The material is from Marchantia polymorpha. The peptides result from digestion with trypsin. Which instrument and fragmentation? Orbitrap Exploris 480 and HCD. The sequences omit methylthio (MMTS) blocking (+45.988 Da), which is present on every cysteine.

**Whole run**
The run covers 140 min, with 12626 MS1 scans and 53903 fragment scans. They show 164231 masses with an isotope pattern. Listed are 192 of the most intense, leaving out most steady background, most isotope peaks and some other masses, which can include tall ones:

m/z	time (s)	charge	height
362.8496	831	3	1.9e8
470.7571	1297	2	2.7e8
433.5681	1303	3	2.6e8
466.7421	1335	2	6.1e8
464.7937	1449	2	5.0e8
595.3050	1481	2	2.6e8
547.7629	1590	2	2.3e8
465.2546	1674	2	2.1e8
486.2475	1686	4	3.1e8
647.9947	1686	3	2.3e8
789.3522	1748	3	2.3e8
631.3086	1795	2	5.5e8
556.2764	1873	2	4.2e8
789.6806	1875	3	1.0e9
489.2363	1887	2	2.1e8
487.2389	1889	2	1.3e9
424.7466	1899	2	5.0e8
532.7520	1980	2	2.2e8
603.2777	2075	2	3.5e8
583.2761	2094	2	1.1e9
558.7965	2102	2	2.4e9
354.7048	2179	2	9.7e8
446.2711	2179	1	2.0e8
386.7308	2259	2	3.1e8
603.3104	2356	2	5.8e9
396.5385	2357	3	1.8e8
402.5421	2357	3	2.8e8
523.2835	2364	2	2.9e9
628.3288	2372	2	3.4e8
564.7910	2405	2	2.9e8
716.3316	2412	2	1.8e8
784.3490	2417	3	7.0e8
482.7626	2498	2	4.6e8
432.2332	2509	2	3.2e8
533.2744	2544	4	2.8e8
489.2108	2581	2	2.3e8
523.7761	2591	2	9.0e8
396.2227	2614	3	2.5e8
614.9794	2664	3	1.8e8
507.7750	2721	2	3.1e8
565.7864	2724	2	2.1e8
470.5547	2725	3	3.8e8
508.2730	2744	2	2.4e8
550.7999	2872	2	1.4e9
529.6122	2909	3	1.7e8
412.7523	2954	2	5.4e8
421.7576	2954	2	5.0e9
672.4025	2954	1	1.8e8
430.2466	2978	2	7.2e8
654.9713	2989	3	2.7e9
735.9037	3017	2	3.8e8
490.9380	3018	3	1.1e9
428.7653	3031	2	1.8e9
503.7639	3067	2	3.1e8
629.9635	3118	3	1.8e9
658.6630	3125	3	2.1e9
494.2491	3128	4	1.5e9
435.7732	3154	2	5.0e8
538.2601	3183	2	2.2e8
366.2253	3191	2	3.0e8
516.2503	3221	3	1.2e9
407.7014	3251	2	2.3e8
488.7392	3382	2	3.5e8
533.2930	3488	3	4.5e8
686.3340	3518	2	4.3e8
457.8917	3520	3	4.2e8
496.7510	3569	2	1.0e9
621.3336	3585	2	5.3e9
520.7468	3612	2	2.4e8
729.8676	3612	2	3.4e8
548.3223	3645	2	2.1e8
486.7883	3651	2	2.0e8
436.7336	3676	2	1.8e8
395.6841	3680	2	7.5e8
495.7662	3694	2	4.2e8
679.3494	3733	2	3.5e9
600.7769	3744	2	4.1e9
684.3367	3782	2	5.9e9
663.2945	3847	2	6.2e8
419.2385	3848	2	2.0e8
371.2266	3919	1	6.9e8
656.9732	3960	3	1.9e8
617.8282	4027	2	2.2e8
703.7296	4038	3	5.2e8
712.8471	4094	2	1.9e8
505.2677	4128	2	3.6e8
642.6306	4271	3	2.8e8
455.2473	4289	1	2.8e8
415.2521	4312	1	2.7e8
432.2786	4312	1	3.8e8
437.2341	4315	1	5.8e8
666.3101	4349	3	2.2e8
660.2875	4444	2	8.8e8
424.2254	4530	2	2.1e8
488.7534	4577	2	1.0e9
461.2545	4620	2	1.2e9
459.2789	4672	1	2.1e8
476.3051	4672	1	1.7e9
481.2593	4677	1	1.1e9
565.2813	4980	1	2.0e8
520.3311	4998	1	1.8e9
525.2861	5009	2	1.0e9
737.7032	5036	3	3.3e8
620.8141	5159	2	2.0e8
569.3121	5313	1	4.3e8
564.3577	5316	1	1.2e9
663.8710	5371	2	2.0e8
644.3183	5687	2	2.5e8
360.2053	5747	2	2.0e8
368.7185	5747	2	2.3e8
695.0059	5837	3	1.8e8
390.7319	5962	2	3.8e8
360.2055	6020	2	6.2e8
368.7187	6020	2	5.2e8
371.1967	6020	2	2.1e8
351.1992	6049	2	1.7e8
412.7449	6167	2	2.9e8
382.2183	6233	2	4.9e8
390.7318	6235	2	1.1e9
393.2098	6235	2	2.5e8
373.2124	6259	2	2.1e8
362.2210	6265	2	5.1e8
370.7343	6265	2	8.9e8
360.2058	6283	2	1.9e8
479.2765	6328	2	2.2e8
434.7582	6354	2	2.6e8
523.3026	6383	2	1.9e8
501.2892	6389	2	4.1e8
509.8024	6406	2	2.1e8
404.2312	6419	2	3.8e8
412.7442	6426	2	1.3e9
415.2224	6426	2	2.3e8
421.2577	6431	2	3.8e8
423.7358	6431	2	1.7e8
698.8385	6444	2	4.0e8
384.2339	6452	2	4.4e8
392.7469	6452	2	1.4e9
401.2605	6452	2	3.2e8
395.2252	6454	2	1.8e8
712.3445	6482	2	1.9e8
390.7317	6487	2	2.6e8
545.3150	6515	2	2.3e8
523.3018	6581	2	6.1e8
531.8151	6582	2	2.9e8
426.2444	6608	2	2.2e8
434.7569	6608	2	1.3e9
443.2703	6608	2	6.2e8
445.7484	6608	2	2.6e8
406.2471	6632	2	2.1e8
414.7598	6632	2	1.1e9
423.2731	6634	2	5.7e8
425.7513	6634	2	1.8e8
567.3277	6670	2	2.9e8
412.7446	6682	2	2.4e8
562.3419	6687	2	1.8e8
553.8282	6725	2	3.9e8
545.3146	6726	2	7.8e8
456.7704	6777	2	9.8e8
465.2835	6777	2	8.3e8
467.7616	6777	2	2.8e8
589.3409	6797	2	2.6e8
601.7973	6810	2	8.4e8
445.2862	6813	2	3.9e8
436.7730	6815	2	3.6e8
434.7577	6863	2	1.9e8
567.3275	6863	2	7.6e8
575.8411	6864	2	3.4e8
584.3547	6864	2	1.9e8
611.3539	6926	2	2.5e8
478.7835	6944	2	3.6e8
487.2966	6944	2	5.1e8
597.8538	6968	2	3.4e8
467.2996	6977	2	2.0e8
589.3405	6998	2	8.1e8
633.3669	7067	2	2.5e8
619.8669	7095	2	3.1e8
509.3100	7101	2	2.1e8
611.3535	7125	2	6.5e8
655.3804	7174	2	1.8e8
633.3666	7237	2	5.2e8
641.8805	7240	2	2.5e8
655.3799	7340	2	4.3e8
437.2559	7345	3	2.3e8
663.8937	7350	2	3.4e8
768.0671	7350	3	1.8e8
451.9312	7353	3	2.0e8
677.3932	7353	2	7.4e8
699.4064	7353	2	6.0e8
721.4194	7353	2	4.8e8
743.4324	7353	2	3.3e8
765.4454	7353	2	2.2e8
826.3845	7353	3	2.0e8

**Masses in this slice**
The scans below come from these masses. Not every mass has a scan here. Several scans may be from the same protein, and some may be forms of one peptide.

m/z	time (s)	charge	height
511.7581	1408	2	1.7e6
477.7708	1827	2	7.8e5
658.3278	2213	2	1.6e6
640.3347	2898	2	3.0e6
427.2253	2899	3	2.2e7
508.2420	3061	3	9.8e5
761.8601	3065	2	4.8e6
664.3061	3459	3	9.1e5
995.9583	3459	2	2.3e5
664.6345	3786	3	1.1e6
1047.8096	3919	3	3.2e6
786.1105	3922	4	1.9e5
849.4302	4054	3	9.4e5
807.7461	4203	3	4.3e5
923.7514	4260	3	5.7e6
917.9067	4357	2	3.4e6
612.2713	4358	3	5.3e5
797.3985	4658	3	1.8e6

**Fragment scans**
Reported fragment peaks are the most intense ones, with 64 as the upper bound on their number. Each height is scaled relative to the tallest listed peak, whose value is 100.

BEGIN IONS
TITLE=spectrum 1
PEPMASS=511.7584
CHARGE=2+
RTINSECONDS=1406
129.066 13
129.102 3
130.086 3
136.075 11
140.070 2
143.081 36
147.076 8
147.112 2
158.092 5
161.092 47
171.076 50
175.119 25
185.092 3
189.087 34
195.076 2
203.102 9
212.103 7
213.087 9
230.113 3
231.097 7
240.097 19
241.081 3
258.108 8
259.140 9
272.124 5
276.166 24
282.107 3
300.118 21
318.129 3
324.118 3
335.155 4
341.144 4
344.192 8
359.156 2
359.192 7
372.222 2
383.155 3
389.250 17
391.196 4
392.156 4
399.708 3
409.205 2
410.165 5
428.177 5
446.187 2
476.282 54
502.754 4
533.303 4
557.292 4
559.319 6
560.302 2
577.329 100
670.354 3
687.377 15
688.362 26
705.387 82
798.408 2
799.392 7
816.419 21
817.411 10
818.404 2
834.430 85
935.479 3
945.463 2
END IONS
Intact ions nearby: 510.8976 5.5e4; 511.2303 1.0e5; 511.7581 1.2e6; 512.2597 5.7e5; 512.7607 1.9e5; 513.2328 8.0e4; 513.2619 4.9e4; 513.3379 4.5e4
Peaks accounted for: 175.12 -> y1 +R, 276.17 -> y2 +T, 389.25 -> y3 +L, 476.28 -> y4 +S, 577.33 -> y5 +T, 705.39 -> y6 +Q, 834.43 -> y7 +E, 935.48 -> y8 +T, 189.09 -> b2 +ST, 318.13 -> b3 +E, 446.19 -> b4 +Q, 158.09 -> y1-NH3, 259.14 -> y2-NH3, 372.22 -> y3-NH3, 559.32 -> y5-H2O, 560.30 -> y5-NH3, 687.38 -> y6-H2O, 688.36 -> y6-NH3, 344.19 -> y6-H2O^2, 816.42 -> y7-H2O, 817.41 -> y7-NH3, 409.21 -> y7-NH3^2, 171.08 -> b2-H2O, 300.12 -> b3-H2O, 428.18 -> b4-H2O, 161.09 -> a2, 502.75 -> parent-H2O^2, 203.10 -> internal TE-CO, 212.10 -> internal QT-H2O, 213.09 -> internal TE-H2O, 230.11 -> internal QT, 231.10 -> internal TE, 240.10 -> internal EQ-H2O, 258.11 -> internal EQ, 341.14 -> internal TEQ-H2O, 359.16 -> internal TEQ
ID: STEQTSLTR (secure)
From: Diacylglycerol kinase (Mp_1g28540, A0AAF6AV93)

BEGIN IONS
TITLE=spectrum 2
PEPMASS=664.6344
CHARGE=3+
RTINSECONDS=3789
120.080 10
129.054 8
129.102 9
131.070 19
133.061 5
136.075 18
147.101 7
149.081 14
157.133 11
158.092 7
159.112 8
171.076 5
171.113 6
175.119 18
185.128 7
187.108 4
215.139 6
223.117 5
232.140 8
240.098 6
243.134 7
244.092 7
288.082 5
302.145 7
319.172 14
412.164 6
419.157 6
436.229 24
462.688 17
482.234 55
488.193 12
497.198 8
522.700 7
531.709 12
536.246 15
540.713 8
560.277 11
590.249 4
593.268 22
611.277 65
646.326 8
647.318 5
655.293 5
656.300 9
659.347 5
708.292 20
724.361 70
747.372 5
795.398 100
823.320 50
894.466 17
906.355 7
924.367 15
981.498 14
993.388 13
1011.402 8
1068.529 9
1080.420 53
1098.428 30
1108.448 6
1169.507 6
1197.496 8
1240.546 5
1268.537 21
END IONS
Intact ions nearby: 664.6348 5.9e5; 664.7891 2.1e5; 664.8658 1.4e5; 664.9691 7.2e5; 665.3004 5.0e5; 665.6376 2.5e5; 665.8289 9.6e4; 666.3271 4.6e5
Peaks accounted for: 175.12 -> y1 +R, 232.14 -> y2 +G, 319.17 -> y3 +S, 482.23 -> y4 +Y, 611.28 -> y5 +E, 724.36 -> y6 +L, 795.40 -> y7 +A, 894.47 -> y8 +V, 981.50 -> y9 +S, 1068.53 -> y10 +S, 536.25 -> b4, 593.27 -> b5 +G, 708.29 -> b6 +N(+0.98), 823.32 -> b7 +D, 412.16 -> b7^2, 924.37 -> b8 +T, 462.69 -> b8^2, 1011.40 -> b9 +S, 1098.43 -> b10 +S, 1197.50 -> b11 +V, 1268.54 -> b12 +A, 158.09 -> y1-NH3, 302.15 -> y3-NH3, 906.36 -> b8-H2O, 993.39 -> b9-H2O, 497.20 -> b9-H2O^2, 1080.42 -> b10-H2O, 540.71 -> b10-H2O^2, 590.25 -> b11-H2O^2, 1169.51 -> a11, 1240.55 -> a12, 157.13 -> internal AL-CO, 159.11 -> internal SV-CO, 171.11 -> internal VA, 185.13 -> internal AL, 187.11 -> internal SV, 215.14 -> internal LE-CO, 243.13 -> internal LE, 288.08 -> internal GN(+0.98)D, 136.08 -> immonium Y
ID: RDTYGN(+0.98)DTSSVALEYSGR (secure)
From: Diacylglycerol kinase (Mp_1g28540, A0AAF6AV93)

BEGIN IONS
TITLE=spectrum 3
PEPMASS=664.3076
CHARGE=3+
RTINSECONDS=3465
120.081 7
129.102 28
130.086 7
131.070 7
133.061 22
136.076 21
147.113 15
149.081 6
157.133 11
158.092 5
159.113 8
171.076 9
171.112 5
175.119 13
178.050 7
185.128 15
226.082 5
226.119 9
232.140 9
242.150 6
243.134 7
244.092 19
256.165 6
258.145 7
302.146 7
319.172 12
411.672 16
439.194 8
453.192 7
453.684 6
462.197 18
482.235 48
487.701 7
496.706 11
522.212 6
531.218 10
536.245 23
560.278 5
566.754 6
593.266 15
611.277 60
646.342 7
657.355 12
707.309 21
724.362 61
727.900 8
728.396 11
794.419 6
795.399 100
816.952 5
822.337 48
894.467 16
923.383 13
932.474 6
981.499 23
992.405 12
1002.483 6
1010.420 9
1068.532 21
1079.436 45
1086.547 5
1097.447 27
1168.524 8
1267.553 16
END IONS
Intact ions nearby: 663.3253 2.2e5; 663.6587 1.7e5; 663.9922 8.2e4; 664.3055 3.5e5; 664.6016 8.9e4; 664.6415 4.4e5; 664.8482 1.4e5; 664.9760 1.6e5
Relative to scan 2, the neutral mass is about 0.98 Da lighter. The peaks in common include that scan's y3, y4, y5, y6, y7, y8, y9 and y10. Moved by the same mass, divided by the ion's charge: that scan's b6 to 707.31, b7 to 822.34, b7^2 to 411.67, b8 to 923.38, b8^2 to 462.20.
Peaks accounted for: 175.12 -> y1 +R, 232.14 -> y2 +G, 319.17 -> y3 +S, 482.24 -> y4 +Y, 611.28 -> y5 +E, 724.36 -> y6 +L, 795.40 -> y7 +A, 894.47 -> y8 +V, 981.50 -> y9 +S, 1068.53 -> y10 +S, 536.25 -> b4, 593.27 -> b5 +G, 707.31 -> b6 +N, 822.34 -> b7 +D, 411.67 -> b7^2, 923.38 -> b8 +T, 462.20 -> b8^2, 1010.42 -> b9 +S, 1097.45 -> b10 +S, 1267.55 -> b12 +VA, 158.09 -> y1-NH3, 302.15 -> y3-NH3, 453.19 -> b8-H2O^2, 453.68 -> b8-NH3^2, 992.41 -> b9-H2O, 496.71 -> b9-H2O^2, 1079.44 -> b10-H2O, 157.13 -> internal AL-CO, 171.11 -> internal VA, 185.13 -> internal AL, 243.13 -> internal LE, 258.15 -> internal SVA, 136.08 -> immonium Y
ID: RDTYGNDTSSVALEYSGR (secure)
From: Diacylglycerol kinase (Mp_1g28540, A0AAF6AV93)

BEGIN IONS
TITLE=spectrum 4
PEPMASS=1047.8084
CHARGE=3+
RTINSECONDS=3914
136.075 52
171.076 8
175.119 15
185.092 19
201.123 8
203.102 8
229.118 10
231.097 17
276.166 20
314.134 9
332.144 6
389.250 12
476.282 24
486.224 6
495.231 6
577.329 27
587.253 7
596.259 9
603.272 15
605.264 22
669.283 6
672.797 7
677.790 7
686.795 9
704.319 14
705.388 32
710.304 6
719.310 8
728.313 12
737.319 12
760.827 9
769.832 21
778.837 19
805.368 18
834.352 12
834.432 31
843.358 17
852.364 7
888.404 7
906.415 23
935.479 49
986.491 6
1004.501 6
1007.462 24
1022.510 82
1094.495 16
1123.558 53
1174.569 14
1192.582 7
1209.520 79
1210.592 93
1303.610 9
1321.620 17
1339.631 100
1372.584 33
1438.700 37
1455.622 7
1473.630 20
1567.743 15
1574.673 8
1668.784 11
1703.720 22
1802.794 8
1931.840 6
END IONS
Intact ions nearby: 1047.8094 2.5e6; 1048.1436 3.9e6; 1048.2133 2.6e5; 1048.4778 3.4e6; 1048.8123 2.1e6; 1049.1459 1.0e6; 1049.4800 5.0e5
Against scan 1, the neutral mass is about 2118.90 Da heavier. Recurring here: that scan's y1, y2, y3, y4, y5, y6, y7 and y8.
Peaks accounted for: 175.12 -> y1 +R, 276.17 -> y2 +T, 389.25 -> y3 +L, 476.28 -> y4 +S, 577.33 -> y5 +T, 705.39 -> y6 +Q, 834.43 -> y7 +E, 935.48 -> y8 +T, 1022.51 -> y9 +S, 1123.56 -> y10 +T, 1210.59 -> y11 +S, 1339.63 -> y12 +E, 1438.70 -> y13 +V, 1567.74 -> y14 +E, 1668.78 -> y15 +T, 603.27 -> b5, 704.32 -> b6 +T, 805.37 -> b7 +T, 906.42 -> b8 +T, 1007.46 -> b9 +T, 1094.50 -> b10 +S, 1209.52 -> b11 +D, 605.26 -> b11^2, 1372.58 -> b12 +Y, 686.80 -> b12^2, 1473.63 -> b13 +T, 737.32 -> b13^2, 1574.67 -> b14 +T, 1703.72 -> b15 +E, 852.36 -> b15^2, 1802.79 -> b16 +V, 1931.84 -> b17 +E, 1004.50 -> y9-H2O, 1192.58 -> y11-H2O, 1321.62 -> y12-H2O, 888.40 -> b8-H2O, 495.23 -> b9-H2O^2, 596.26 -> b11-H2O^2, 677.79 -> b12-H2O^2, 1455.62 -> b13-H2O, 728.31 -> b13-H2O^2, 778.84 -> b14-H2O^2, 843.36 -> b15-H2O^2, 185.09 -> internal TT-H2O, 201.12 -> internal SL, 203.10 -> internal TT, 229.12 -> internal EV, 231.10 -> internal TE, 314.13 -> internal TET-H2O, 332.14 -> internal TET, 136.08 -> immonium Y
ID: TDRTETTTTSDYTTEVESTSTEQTSLTR (secure)
From: Diacylglycerol kinase (Mp_1g28540, A0AAF6AV93)

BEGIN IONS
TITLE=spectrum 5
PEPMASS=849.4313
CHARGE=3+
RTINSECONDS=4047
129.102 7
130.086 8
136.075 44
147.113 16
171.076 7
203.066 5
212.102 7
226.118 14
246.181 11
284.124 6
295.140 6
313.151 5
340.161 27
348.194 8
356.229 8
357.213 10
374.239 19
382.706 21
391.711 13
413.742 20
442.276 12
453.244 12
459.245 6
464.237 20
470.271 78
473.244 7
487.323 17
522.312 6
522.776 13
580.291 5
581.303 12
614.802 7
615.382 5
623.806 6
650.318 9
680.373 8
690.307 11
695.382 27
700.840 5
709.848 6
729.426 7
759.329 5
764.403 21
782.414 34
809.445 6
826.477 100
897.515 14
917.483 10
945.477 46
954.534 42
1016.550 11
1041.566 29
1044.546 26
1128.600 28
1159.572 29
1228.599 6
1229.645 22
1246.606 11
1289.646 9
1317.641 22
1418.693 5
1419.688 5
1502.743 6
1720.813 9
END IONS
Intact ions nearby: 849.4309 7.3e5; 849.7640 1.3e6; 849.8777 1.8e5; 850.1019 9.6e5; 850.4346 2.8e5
Peaks accounted for: 147.11 -> y1 +K, 246.18 -> y2 +V, 374.24 -> y3 +Q, 487.32 -> y4 +I, 615.38 -> y5 +Q, 729.43 -> y6 +N, 826.48 -> y7 +P, 413.74 -> y7^2, 897.52 -> y8 +A, 954.53 -> y9 +G, 1041.57 -> y10 +S, 1128.60 -> y11 +S, 1229.65 -> y12 +T, 1502.74 -> y15 +DSA, 470.27 -> b4, 695.38 -> b6 +PQ, 348.19 -> b6^2, 782.41 -> b7 +S, 391.71 -> b7^2, 945.48 -> b8 +Y, 473.24 -> b8^2, 1044.55 -> b9 +V, 522.78 -> b9^2, 1159.57 -> b10 +D, 580.29 -> b10^2, 1246.61 -> b11 +S, 623.81 -> b11^2, 1317.64 -> b12 +A, 1418.69 -> b13 +T, 709.85 -> b13^2, 1720.81 -> b17, 129.10 -> y1-H2O, 130.09 -> y1-NH3, 356.23 -> y3-H2O, 357.21 -> y3-NH3, 809.45 -> y7-NH3, 340.16 -> b3-NH3, 453.24 -> b4-NH3, 764.40 -> b7-H2O, 382.71 -> b7-H2O^2, 464.24 -> b8-H2O^2, 1228.60 -> b11-H2O, 614.80 -> b11-H2O^2, 650.32 -> b12-H2O^2, 700.84 -> b13-H2O^2, 442.28 -> a4, 917.48 -> a8, 1016.55 -> a9, 1289.65 -> a12, 203.07 -> internal DS, 212.10 -> internal PN, 226.12 -> internal PQ, 295.14 -> internal PQS-H2O, 313.15 -> internal PQS, 581.30 -> internal PNQIQ, 680.37 -> internal PNQIQV, 690.31 -> internal PQSYVD, 136.08 -> immonium Y, 1419.69 -> b13+i
ID: REALPQSYVDSATSSGAPNQIQVK (secure)
From: Diacylglycerol kinase (Mp_1g28540, A0AAF6AV93)

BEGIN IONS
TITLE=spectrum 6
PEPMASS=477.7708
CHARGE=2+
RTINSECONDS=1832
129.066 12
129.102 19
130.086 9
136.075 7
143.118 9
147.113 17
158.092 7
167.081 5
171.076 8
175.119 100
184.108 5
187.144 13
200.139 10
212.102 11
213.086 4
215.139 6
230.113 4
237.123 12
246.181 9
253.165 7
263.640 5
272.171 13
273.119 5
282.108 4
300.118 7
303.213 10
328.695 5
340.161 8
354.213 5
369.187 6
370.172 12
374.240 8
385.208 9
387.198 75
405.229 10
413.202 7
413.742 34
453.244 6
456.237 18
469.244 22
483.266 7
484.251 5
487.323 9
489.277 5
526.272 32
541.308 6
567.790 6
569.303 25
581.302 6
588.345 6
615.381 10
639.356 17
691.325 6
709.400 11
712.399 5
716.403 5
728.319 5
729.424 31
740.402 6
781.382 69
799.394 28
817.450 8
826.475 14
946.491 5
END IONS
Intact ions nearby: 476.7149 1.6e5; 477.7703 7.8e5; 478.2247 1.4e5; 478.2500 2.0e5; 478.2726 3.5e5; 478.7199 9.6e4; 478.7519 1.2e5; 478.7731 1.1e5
Compared with scan 5, this peptide measures about 1591.75 Da lighter. The peaks in common include scan 5's y1, y2, y3, y4, y5, y6, y7 and y7^2. Moved by the same mass: that scan's b17 to 129.07 (b2 here).
Peaks accounted for: 147.11 -> y1 +K, 246.18 -> y2 +V, 374.24 -> y3 +Q, 487.32 -> y4 +I, 615.38 -> y5 +Q, 729.42 -> y6 +N, 826.48 -> y7 +P, 413.74 -> y7^2, 129.07 -> b2 +GA, 340.16 -> b4 +PN, 581.30 -> b6 +QI, 129.10 -> y1-H2O, 130.09 -> y1-NH3, 712.40 -> y6-NH3, 405.23 -> y7-NH3^2, 453.24 -> internal PNQI, 484.25 -> internal NQIQ
ID: GAPNQIQVK (secure)
From: Diacylglycerol kinase (Mp_1g28540, A0AAF6AV93)

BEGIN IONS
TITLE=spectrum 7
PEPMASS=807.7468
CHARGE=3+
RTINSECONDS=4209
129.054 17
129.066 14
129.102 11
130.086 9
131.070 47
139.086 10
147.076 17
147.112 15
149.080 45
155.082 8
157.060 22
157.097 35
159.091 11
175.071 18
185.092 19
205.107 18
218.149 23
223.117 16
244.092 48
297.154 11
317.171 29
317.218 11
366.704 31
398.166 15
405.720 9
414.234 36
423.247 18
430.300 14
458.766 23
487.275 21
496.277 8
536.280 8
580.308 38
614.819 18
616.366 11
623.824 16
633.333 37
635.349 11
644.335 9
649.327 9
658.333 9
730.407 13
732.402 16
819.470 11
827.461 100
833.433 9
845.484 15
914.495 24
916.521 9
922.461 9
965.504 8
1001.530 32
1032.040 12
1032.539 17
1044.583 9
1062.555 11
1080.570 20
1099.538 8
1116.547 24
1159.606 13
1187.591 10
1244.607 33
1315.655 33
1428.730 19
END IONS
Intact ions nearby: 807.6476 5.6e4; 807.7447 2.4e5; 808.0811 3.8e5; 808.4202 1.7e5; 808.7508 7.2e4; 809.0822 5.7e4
Peaks accounted for: 147.11 -> y1 +K, 218.15 -> y2 +A, 317.22 -> y3 +V, 430.30 -> y4 +L, 616.37 -> y6 +GE, 730.41 -> y7 +N, 827.46 -> y8 +P, 414.23 -> y8^2, 914.50 -> y9 +S, 1001.53 -> y10 +S, 1116.55 -> y11 +D, 1187.59 -> y12 +A, 1244.61 -> y13 +G, 1315.66 -> y14 +A, 1428.73 -> y15 +L, 1032.04 -> y21^2, 1080.57 -> y22^2 +P, 175.07 -> b2 +SS, 129.10 -> y1-H2O, 130.09 -> y1-NH3, 405.72 -> y8-NH3^2, 649.33 -> y14-H2O^2, 157.06 -> b2-H2O, 244.09 -> b3-H2O, 1159.61 -> b12-H2O, 580.31 -> b12-H2O^2, 644.34 -> b14-H2O^2, 147.08 -> a2, 129.07 -> internal AG, 157.10 -> internal SP-CO, 185.09 -> internal SP, 398.17 -> internal PNGE, 496.28 -> internal PPTSL, 536.28 -> internal PTSLH, 633.33 -> internal PPTSLH, 635.35 -> internal PTSLHV, 1032.54 -> y21^2+i
ID: SSSPPTSLHVLAGADSSPNGELVAK (secure)
From: Diacylglycerol kinase (Mp_1g28540, A0AAF6AV93)

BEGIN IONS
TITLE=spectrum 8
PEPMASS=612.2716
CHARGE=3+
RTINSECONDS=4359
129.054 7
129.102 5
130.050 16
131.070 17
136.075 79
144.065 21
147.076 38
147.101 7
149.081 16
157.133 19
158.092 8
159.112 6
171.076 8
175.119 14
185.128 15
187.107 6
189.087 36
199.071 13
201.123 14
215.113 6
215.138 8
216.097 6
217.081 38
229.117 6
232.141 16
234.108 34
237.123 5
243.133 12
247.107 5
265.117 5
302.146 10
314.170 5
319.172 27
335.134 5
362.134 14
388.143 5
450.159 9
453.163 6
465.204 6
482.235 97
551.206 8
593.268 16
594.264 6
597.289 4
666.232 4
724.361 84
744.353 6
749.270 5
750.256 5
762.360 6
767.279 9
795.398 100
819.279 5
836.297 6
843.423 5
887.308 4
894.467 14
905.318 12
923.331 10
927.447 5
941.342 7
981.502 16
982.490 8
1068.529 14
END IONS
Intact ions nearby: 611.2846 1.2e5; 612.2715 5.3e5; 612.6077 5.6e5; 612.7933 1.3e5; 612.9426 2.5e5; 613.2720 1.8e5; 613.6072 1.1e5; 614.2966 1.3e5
Against scan 3, the neutral mass is about 156.11 Da lighter. Shared peaks include scan 3's y2, y3, y4, y6, y7, y8, y9 and y10. Moved by the same mass: that scan's b6 to 551.21 (b5 here), b7 to 666.23 (b6 here), b8 to 767.28 (b7 here), b10 to 941.34 (b9 here).
Peaks accounted for: 175.12 -> y1 +R, 232.14 -> y2 +G, 319.17 -> y3 +S, 482.24 -> y4 +Y, 724.36 -> y6 +LE, 795.40 -> y7 +A, 894.47 -> y8 +V, 981.50 -> y9 +S, 1068.53 -> y10 +S, 217.08 -> b2 +DT, 551.21 -> b5 +YGN, 666.23 -> b6 +D, 767.28 -> b7 +T, 941.34 -> b9 +SS, 158.09 -> y1-NH3, 215.11 -> y2-NH3, 302.15 -> y3-NH3, 465.20 -> y4-NH3, 593.27 -> y5-H2O, 199.07 -> b2-H2O, 362.13 -> b3-H2O, 749.27 -> b7-H2O, 750.26 -> b7-NH3, 836.30 -> b8-H2O, 923.33 -> b9-H2O, 189.09 -> a2, 157.13 -> internal AL-CO, 159.11 -> internal SV-CO, 185.13 -> internal AL, 187.11 -> internal SV, 215.14 -> internal LE-CO, 237.12 -> internal TY-CO, 243.13 -> internal LE, 247.11 -> internal TY-H2O, 265.12 -> internal TY, 314.17 -> internal ALE, 335.13 -> internal YGN, 388.14 -> internal GNDT, 450.16 -> internal YGND, 136.08 -> immonium Y
ID: DTYGNDTSSVALEYSGR (secure)
From: Diacylglycerol kinase (Mp_1g28540, A0AAF6AV93)

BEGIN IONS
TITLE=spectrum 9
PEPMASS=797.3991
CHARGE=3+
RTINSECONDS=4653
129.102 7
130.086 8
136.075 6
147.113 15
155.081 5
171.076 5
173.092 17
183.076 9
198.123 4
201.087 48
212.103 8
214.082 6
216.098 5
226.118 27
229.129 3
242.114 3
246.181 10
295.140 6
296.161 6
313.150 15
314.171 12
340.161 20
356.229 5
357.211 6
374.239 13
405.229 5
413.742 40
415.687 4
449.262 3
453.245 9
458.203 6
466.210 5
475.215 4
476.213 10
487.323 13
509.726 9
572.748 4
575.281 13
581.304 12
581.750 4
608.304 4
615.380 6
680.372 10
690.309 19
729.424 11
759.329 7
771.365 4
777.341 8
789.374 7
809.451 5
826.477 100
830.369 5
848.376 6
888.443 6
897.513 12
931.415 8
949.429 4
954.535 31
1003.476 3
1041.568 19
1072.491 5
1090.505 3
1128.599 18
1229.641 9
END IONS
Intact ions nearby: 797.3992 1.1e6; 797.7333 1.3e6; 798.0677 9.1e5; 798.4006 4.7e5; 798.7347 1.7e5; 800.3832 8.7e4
Compared with scan 5, the neutral mass is about 156.10 Da lighter. The peaks in common include that scan's y6, y7, y7^2, y8, y9, y10, y11 and y12. Shifted by that mass: scan 5's b4 to 314.17 (b3 here), b8 to 789.37 (b7 here), b9 to 888.44 (b8 here), b10 to 1003.48 (b9 here), b11 to 1090.51 (b10 here).
Peaks accounted for: 147.11 -> y1 +K, 246.18 -> y2 +V, 374.24 -> y3 +Q, 487.32 -> y4 +I, 615.38 -> y5 +Q, 729.42 -> y6 +N, 826.48 -> y7 +P, 413.74 -> y7^2, 897.51 -> y8 +A, 449.26 -> y8^2, 954.54 -> y9 +G, 1041.57 -> y10 +S, 1128.60 -> y11 +S, 1229.64 -> y12 +T, 201.09 -> b2 +EA, 314.17 -> b3 +L, 789.37 -> b7, 888.44 -> b8 +V, 1003.48 -> b9 +D, 1090.51 -> b10 +S, 129.10 -> y1-H2O, 130.09 -> y1-NH3, 356.23 -> y3-H2O, 357.21 -> y3-NH3, 809.45 -> y7-NH3, 405.23 -> y7-NH3^2, 183.08 -> b2-H2O, 296.16 -> b3-H2O, 608.30 -> b6-H2O, 771.37 -> b7-H2O, 1072.49 -> b10-H2O, 173.09 -> a2, 198.12 -> internal PQ-CO, 212.10 -> internal PN, 216.10 -> internal QS, 226.12 -> internal PQ, 295.14 -> internal PQS-H2O, 313.15 -> internal PQS, 340.16 -> internal PNQ, 453.25 -> internal PNQI, 476.21 -> internal PQSY, 575.28 -> internal PQSYV, 581.30 -> internal PNQIQ, 680.37 -> internal PNQIQV, 690.31 -> internal PQSYVD, 136.08 -> immonium Y
ID: EALPQSYVDSATSSGAPNQIQVK (secure)
From: Diacylglycerol kinase (Mp_1g28540, A0AAF6AV93)

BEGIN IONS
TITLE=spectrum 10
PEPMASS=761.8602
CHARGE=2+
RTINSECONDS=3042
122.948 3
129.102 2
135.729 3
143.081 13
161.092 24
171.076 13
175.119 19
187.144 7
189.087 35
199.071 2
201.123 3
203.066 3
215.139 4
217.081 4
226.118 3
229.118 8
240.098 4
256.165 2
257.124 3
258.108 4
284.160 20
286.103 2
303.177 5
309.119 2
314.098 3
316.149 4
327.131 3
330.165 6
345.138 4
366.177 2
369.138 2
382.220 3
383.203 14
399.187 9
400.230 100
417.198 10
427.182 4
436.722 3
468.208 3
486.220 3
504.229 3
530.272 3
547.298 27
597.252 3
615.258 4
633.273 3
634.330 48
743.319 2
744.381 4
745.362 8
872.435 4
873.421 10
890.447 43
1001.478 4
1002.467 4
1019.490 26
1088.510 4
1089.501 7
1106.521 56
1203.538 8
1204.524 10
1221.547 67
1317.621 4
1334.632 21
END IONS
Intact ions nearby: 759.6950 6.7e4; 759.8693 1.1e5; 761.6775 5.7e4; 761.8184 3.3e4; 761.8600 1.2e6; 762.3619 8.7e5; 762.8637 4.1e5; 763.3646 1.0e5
Peaks accounted for: 175.12 -> y1 +R, 303.18 -> y2 +Q, 400.23 -> y3 +P, 547.30 -> y4 +F, 634.33 -> y5 +S, 890.45 -> y7 +QQ, 1019.49 -> y8 +E, 1106.52 -> y9 +S, 1221.55 -> y10 +D, 1334.63 -> y11 +L, 189.09 -> b2 +ST, 417.20 -> b4 +LD, 504.23 -> b5 +S, 633.27 -> b6 +E, 382.22 -> y3-H2O, 383.20 -> y3-NH3, 530.27 -> y4-NH3, 744.38 -> y6-H2O, 745.36 -> y6-NH3, 872.44 -> y7-H2O, 873.42 -> y7-NH3, 436.72 -> y7-H2O^2, 1001.48 -> y8-H2O, 1002.47 -> y8-NH3, 1088.51 -> y9-H2O, 1089.50 -> y9-NH3, 1204.52 -> y10-NH3, 171.08 -> b2-H2O, 284.16 -> b3-H2O, 399.19 -> b4-H2O, 486.22 -> b5-H2O, 615.26 -> b6-H2O, 743.32 -> b7-H2O, 161.09 -> a2, 187.14 -> internal TL-CO, 199.07 -> internal SE-H2O, 201.12 -> internal LD-CO, 203.07 -> internal DS, 215.14 -> internal TL, 217.08 -> internal SE, 226.12 -> internal PQ, 229.12 -> internal LD, 240.10 -> internal EQ-H2O, 257.12 -> internal QQ, 258.11 -> internal EQ, 316.15 -> internal LDS, 327.13 -> internal SEQ-H2O, 330.17 -> internal TLD, 345.14 -> internal SEQ
ID: STLDSEQQSFPQR (secure)
From: Diacylglycerol kinase (Mp_1g28540, A0AAF6AV93)

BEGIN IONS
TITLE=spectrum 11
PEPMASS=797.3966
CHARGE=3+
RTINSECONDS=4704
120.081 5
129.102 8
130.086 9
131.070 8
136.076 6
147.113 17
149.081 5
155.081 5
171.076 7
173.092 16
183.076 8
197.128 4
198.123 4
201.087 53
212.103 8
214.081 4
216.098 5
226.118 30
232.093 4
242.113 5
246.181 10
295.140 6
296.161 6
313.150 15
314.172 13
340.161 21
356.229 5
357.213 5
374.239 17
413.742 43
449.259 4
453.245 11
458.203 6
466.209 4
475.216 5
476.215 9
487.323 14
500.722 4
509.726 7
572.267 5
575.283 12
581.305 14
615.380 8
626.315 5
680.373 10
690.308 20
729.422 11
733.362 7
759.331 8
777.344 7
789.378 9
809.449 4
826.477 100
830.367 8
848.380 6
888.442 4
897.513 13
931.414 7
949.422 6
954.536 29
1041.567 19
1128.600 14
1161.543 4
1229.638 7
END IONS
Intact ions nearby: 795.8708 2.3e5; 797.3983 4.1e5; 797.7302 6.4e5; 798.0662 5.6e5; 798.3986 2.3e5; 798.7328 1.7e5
The same precursor as scan 9. Shared peaks include scan 9's y7, y7^2, y8, y8^2, y9, y10, y11 and y12.
Peaks accounted for: 147.11 -> y1 +K, 246.18 -> y2 +V, 374.24 -> y3 +Q, 487.32 -> y4 +I, 615.38 -> y5 +Q, 729.42 -> y6 +N, 826.48 -> y7 +P, 413.74 -> y7^2, 897.51 -> y8 +A, 449.26 -> y8^2, 954.54 -> y9 +G, 1041.57 -> y10 +S, 1128.60 -> y11 +S, 1229.64 -> y12 +T, 201.09 -> b2 +EA, 314.17 -> b3 +L, 626.32 -> b6 +PQS, 789.38 -> b7 +Y, 888.44 -> b8 +V, 1161.54 -> b11 +DSA, 129.10 -> y1-H2O, 130.09 -> y1-NH3, 356.23 -> y3-H2O, 357.21 -> y3-NH3, 809.45 -> y7-NH3, 183.08 -> b2-H2O, 296.16 -> b3-H2O, 173.09 -> a2, 198.12 -> internal PQ-CO, 212.10 -> internal PN, 214.08 -> internal SSG-H2O, 216.10 -> internal QS, 226.12 -> internal PQ, 232.09 -> internal SSG, 295.14 -> internal PQS-H2O, 313.15 -> internal PQS, 340.16 -> internal PNQ, 453.25 -> internal PNQI, 476.22 -> internal PQSY, 575.28 -> internal PQSYV, 581.31 -> internal PNQIQ, 680.37 -> internal PNQIQV, 690.31 -> internal PQSYVD, 136.08 -> immonium Y
ID: EALPQSYVDSATSSGAPNQIQVK (secure)
From: Diacylglycerol kinase (Mp_1g28540, A0AAF6AV93)

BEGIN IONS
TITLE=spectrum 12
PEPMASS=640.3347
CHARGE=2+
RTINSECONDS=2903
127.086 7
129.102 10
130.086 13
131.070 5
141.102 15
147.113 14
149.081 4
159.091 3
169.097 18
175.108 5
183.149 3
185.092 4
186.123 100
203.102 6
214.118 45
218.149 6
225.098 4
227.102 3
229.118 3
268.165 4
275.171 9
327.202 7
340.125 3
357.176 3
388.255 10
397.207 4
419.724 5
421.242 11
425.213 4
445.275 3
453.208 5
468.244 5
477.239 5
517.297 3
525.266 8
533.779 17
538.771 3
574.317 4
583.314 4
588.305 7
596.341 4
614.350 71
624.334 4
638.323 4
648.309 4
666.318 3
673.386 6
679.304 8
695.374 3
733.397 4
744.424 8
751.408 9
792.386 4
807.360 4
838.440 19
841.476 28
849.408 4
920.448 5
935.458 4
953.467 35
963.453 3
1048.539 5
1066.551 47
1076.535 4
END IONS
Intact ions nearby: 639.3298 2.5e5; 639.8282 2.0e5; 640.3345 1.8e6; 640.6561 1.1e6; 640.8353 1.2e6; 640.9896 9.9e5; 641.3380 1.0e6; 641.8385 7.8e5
Peaks accounted for: 147.11 -> y1 +K, 218.15 -> y2 +A, 275.17 -> y3 +G, 388.26 -> y4 +L, 517.30 -> y5 +E, 614.35 -> y6 +P, 751.41 -> y7 +H, 838.44 -> y8 +S, 419.72 -> y8^2, 953.47 -> y9 +D, 477.24 -> y9^2, 1066.55 -> y10 +L, 533.78 -> y10^2, 583.31 -> y11^2 +V, 214.12 -> b2 +NV, 327.20 -> b3 +L, 666.32 -> b6 +DSH, 129.10 -> y1-H2O, 130.09 -> y1-NH3, 596.34 -> y6-H2O, 733.40 -> y7-H2O, 935.46 -> y9-H2O, 1048.54 -> y10-H2O, 525.27 -> y10-NH3^2, 648.31 -> b6-H2O, 186.12 -> a2, 638.32 -> a6, 225.10 -> internal SH, 227.10 -> internal PE, 229.12 -> internal LD, 340.13 -> internal DSH, 397.21 -> internal PELG, 453.21 -> internal LDSH, 468.24 -> internal PELGA
ID: NVLDSHPELGAK (secure)
From: Diacylglycerol kinase (Mp_1g28540, A0AAF6AV93)

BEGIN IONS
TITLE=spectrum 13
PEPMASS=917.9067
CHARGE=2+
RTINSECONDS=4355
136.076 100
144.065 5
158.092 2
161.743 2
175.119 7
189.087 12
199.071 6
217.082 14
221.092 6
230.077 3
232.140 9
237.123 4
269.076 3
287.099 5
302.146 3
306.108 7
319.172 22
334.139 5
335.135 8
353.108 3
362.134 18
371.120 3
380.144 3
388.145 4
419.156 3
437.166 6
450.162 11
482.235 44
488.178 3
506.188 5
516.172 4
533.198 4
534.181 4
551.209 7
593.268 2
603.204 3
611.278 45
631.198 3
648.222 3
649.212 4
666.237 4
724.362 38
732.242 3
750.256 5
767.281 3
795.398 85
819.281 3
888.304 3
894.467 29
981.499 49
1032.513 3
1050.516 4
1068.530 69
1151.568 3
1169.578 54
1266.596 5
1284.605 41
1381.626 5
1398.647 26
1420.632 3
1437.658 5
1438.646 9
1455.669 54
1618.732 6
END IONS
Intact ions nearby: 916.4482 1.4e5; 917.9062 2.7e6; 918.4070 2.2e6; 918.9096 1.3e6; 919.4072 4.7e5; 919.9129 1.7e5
The same neutral mass as scan 8, at another charge and at about the same time. Shared peaks include that scan's y2, y3, y4, y6, y7, y8, y9 and y10.
Peaks accounted for: 175.12 -> y1 +R, 232.14 -> y2 +G, 319.17 -> y3 +S, 482.24 -> y4 +Y, 611.28 -> y5 +E, 724.36 -> y6 +L, 795.40 -> y7 +A, 894.47 -> y8 +V, 981.50 -> y9 +S, 1068.53 -> y10 +S, 1169.58 -> y11 +T, 1284.61 -> y12 +D, 1398.65 -> y13 +N, 1455.67 -> y14 +G, 1618.73 -> y15 +Y, 217.08 -> b2 +DT, 380.14 -> b3 +Y, 437.17 -> b4 +G, 551.21 -> b5 +N, 666.24 -> b6 +D, 767.28 -> b7 +T, 158.09 -> y1-NH3, 302.15 -> y3-NH3, 593.27 -> y5-H2O, 1050.52 -> y10-H2O, 1151.57 -> y11-H2O, 1266.60 -> y12-H2O, 1381.63 -> y13-NH3, 1437.66 -> y14-H2O, 1438.65 -> y14-NH3, 199.07 -> b2-H2O, 362.13 -> b3-H2O, 419.16 -> b4-H2O, 533.20 -> b5-H2O, 534.18 -> b5-NH3, 648.22 -> b6-H2O, 649.21 -> b6-NH3, 750.26 -> b7-NH3, 189.09 -> a2, 221.09 -> internal YG, 230.08 -> internal ND, 287.10 -> internal GND, 335.14 -> internal YGN, 388.15 -> internal GNDT, 450.16 -> internal YGND, 136.08 -> immonium Y
ID: DTYGNDTSSVALEYSGR (secure)
From: Diacylglycerol kinase (Mp_1g28540, A0AAF6AV93)

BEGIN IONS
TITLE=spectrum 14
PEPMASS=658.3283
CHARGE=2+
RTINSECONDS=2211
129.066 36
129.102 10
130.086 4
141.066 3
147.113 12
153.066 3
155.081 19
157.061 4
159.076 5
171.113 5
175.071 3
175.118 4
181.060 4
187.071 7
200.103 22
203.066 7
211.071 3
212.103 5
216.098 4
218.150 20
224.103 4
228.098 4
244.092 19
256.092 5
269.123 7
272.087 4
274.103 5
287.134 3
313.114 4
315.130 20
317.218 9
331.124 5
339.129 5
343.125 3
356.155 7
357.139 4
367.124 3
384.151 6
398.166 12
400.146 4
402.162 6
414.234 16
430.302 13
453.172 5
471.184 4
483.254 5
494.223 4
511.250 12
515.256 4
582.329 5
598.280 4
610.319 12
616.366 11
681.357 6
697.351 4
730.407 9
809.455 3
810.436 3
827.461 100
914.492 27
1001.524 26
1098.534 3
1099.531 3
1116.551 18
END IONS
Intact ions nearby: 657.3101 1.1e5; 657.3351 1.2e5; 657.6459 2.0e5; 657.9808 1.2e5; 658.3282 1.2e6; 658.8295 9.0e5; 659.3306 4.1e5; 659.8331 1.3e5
Compared with scan 7, this peptide measures about 1105.58 Da lighter. Shared peaks include that scan's y4, y6, y7, y8, y8^2, y9, y10 and y11.
Peaks accounted for: 147.11 -> y1 +K, 218.15 -> y2 +A, 317.22 -> y3 +V, 430.30 -> y4 +L, 616.37 -> y6 +GE, 730.41 -> y7 +N, 827.46 -> y8 +P, 414.23 -> y8^2, 914.49 -> y9 +S, 1001.52 -> y10 +S, 1116.55 -> y11 +D, 129.07 -> b2 +AG, 200.10 -> b3 +A, 315.13 -> b4 +D, 402.16 -> b5 +S, 129.10 -> y1-H2O, 130.09 -> y1-NH3, 809.46 -> y8-H2O, 810.44 -> y8-NH3, 1098.53 -> y11-H2O, 1099.53 -> y11-NH3, 384.15 -> b5-H2O, 471.18 -> b6-H2O, 287.13 -> a4, 157.06 -> internal SS-H2O, 159.08 -> internal AD-CO, 171.11 -> internal VA, 175.07 -> internal SS, 187.07 -> internal AD, 203.07 -> internal DS, 212.10 -> internal PN, 244.09 -> internal GAD, 256.09 -> internal ADS-H2O, 269.12 -> internal PNG, 274.10 -> internal ADS, 331.12 -> internal GADS, 356.16 -> internal SPNG, 398.17 -> internal PNGE, 511.25 -> internal PNGEL, 610.32 -> internal PNGELV
ID: AGADSSPNGELVAK (secure)
From: Diacylglycerol kinase (Mp_1g28540, A0AAF6AV93)

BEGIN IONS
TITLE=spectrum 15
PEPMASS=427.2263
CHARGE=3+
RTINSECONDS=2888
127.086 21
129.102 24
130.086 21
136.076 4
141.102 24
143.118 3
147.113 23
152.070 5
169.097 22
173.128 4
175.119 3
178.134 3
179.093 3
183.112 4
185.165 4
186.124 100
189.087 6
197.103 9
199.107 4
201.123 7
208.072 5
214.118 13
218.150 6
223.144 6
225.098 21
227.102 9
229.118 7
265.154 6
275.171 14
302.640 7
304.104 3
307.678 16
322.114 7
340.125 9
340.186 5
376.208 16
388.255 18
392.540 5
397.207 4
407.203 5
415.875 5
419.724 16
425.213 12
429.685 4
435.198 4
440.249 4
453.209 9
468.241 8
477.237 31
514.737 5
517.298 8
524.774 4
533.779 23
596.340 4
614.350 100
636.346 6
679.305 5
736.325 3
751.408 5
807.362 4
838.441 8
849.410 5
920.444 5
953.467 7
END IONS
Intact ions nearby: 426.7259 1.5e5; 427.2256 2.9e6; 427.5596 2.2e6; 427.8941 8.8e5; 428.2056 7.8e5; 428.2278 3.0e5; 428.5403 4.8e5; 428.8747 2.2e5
The same neutral mass as scan 12, in a different charge state and at about the same time. Shared peaks include that scan's y5, y6, y7, y8, y8^2, y9, y9^2 and y10^2.
Peaks accounted for: 147.11 -> y1 +K, 218.15 -> y2 +A, 275.17 -> y3 +G, 388.26 -> y4 +L, 517.30 -> y5 +E, 614.35 -> y6 +P, 307.68 -> y6^2, 751.41 -> y7 +H, 376.21 -> y7^2, 838.44 -> y8 +S, 419.72 -> y8^2, 953.47 -> y9 +D, 477.24 -> y9^2, 533.78 -> y10^2 +L, 214.12 -> b2 +NV, 129.10 -> y1-H2O, 130.09 -> y1-NH3, 201.12 -> y2-NH3, 596.34 -> y6-H2O, 524.77 -> y10-H2O^2, 186.12 -> a2, 197.10 -> internal SH-CO, 199.11 -> internal PE-CO, 225.10 -> internal SH, 227.10 -> internal PE, 229.12 -> internal LD, 322.11 -> internal DSH-H2O, 340.13 -> internal DSH, 340.19 -> internal PEL, 397.21 -> internal PELG, 453.21 -> internal LDSH
ID: NVLDSHPELGAK (secure)
From: Diacylglycerol kinase (Mp_1g28540, A0AAF6AV93)

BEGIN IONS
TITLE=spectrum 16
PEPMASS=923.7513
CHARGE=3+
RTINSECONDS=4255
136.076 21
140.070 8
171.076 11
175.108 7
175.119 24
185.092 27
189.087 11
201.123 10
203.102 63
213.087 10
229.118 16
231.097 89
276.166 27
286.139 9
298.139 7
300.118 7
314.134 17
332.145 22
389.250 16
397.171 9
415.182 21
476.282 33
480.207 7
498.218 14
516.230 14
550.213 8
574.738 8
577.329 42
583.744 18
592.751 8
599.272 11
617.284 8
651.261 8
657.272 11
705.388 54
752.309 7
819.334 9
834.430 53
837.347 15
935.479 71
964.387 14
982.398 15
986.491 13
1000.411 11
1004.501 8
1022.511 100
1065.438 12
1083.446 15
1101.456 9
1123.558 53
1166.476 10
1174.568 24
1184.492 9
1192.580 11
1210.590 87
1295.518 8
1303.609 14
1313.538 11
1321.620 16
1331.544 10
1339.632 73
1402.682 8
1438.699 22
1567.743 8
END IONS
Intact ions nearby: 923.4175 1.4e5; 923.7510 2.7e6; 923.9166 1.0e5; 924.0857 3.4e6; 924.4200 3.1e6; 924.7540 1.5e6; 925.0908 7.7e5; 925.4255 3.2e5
Relative to scan 4, this peptide measures about 372.17 Da lighter. The peaks in common include scan 4's y7, y8, y9, y10, y11, y12, y13 and y14. Moved by the same mass: that scan's b5 to 231.10 (b2 here), b6 to 332.15 (b3 here), b11 to 837.35 (b8 here), b12 to 1000.41 (b9 here), b13 to 1101.46 (b10 here).
Peaks accounted for: 175.12 -> y1 +R, 276.17 -> y2 +T, 389.25 -> y3 +L, 476.28 -> y4 +S, 577.33 -> y5 +T, 705.39 -> y6 +Q, 834.43 -> y7 +E, 935.48 -> y8 +T, 1022.51 -> y9 +S, 1123.56 -> y10 +T, 1210.59 -> y11 +S, 1339.63 -> y12 +E, 1438.70 -> y13 +V, 1567.74 -> y14 +E, 231.10 -> b2 +TE, 332.15 -> b3 +T, 837.35 -> b8, 1000.41 -> b9 +Y, 1101.46 -> b10 +T, 1331.54 -> b12 +TE, 1004.50 -> y9-H2O, 1192.58 -> y11-H2O, 1321.62 -> y12-H2O, 213.09 -> b2-H2O, 314.13 -> b3-H2O, 415.18 -> b4-H2O, 516.23 -> b5-H2O, 819.33 -> b8-H2O, 982.40 -> b9-H2O, 1083.45 -> b10-H2O, 1184.49 -> b11-H2O, 1313.54 -> b12-H2O, 203.10 -> a2, 171.08 -> internal TS-H2O, 189.09 -> internal TS, 201.12 -> internal SL, 229.12 -> internal EV, 136.08 -> immonium Y
ID: TETTTTSDYTTEVESTSTEQTSLTR (secure)
From: Diacylglycerol kinase (Mp_1g28540, A0AAF6AV93)

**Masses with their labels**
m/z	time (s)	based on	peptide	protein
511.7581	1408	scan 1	STEQTSLTR	Diacylglycerol kinase (A0AAF6AV93)
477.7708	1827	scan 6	GAPNQIQVK	Diacylglycerol kinase (A0AAF6AV93)
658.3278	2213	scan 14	AGADSSPNGELVAK	Diacylglycerol kinase (A0AAF6AV93)
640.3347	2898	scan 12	NVLDSHPELGAK	Diacylglycerol kinase (A0AAF6AV93)
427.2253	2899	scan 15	NVLDSHPELGAK	Diacylglycerol kinase (A0AAF6AV93)
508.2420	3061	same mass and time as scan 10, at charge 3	STLDSEQQSFPQR	Diacylglycerol kinase (A0AAF6AV93)
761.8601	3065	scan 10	STLDSEQQSFPQR	Diacylglycerol kinase (A0AAF6AV93)
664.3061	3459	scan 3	RDTYGNDTSSVALEYSGR	Diacylglycerol kinase (A0AAF6AV93)
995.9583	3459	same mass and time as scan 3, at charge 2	RDTYGNDTSSVALEYSGR	Diacylglycerol kinase (A0AAF6AV93)
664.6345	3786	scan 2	RDTYGN(+0.98)DTSSVALEYSGR	Diacylglycerol kinase (A0AAF6AV93)
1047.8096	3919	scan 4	TDRTETTTTSDYTTEVESTSTEQTSLTR	Diacylglycerol kinase (A0AAF6AV93)
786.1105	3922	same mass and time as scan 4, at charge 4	TDRTETTTTSDYTTEVESTSTEQTSLTR	Diacylglycerol kinase (A0AAF6AV93)
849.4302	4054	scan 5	REALPQSYVDSATSSGAPNQIQVK	Diacylglycerol kinase (A0AAF6AV93)
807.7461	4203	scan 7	SSSPPTSLHVLAGADSSPNGELVAK	Diacylglycerol kinase (A0AAF6AV93)
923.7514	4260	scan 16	TETTTTSDYTTEVESTSTEQTSLTR	Diacylglycerol kinase (A0AAF6AV93)
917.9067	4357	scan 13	DTYGNDTSSVALEYSGR	Diacylglycerol kinase (A0AAF6AV93)
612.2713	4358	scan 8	DTYGNDTSSVALEYSGR	Diacylglycerol kinase (A0AAF6AV93)
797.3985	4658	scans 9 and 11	EALPQSYVDSATSSGAPNQIQVK	Diacylglycerol kinase (A0AAF6AV93)

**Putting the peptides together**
- Scans 1, 2, 3, 4, 5, 6, 7, 8, 9, 10, 11, 12, 13, 14, 15 and 16: 12 peptides of Diacylglycerol kinase (Mp_1g28540, A0AAF6AV93). These scans cover residues 45-56, 66-114 and 125-183 of its 667 residues.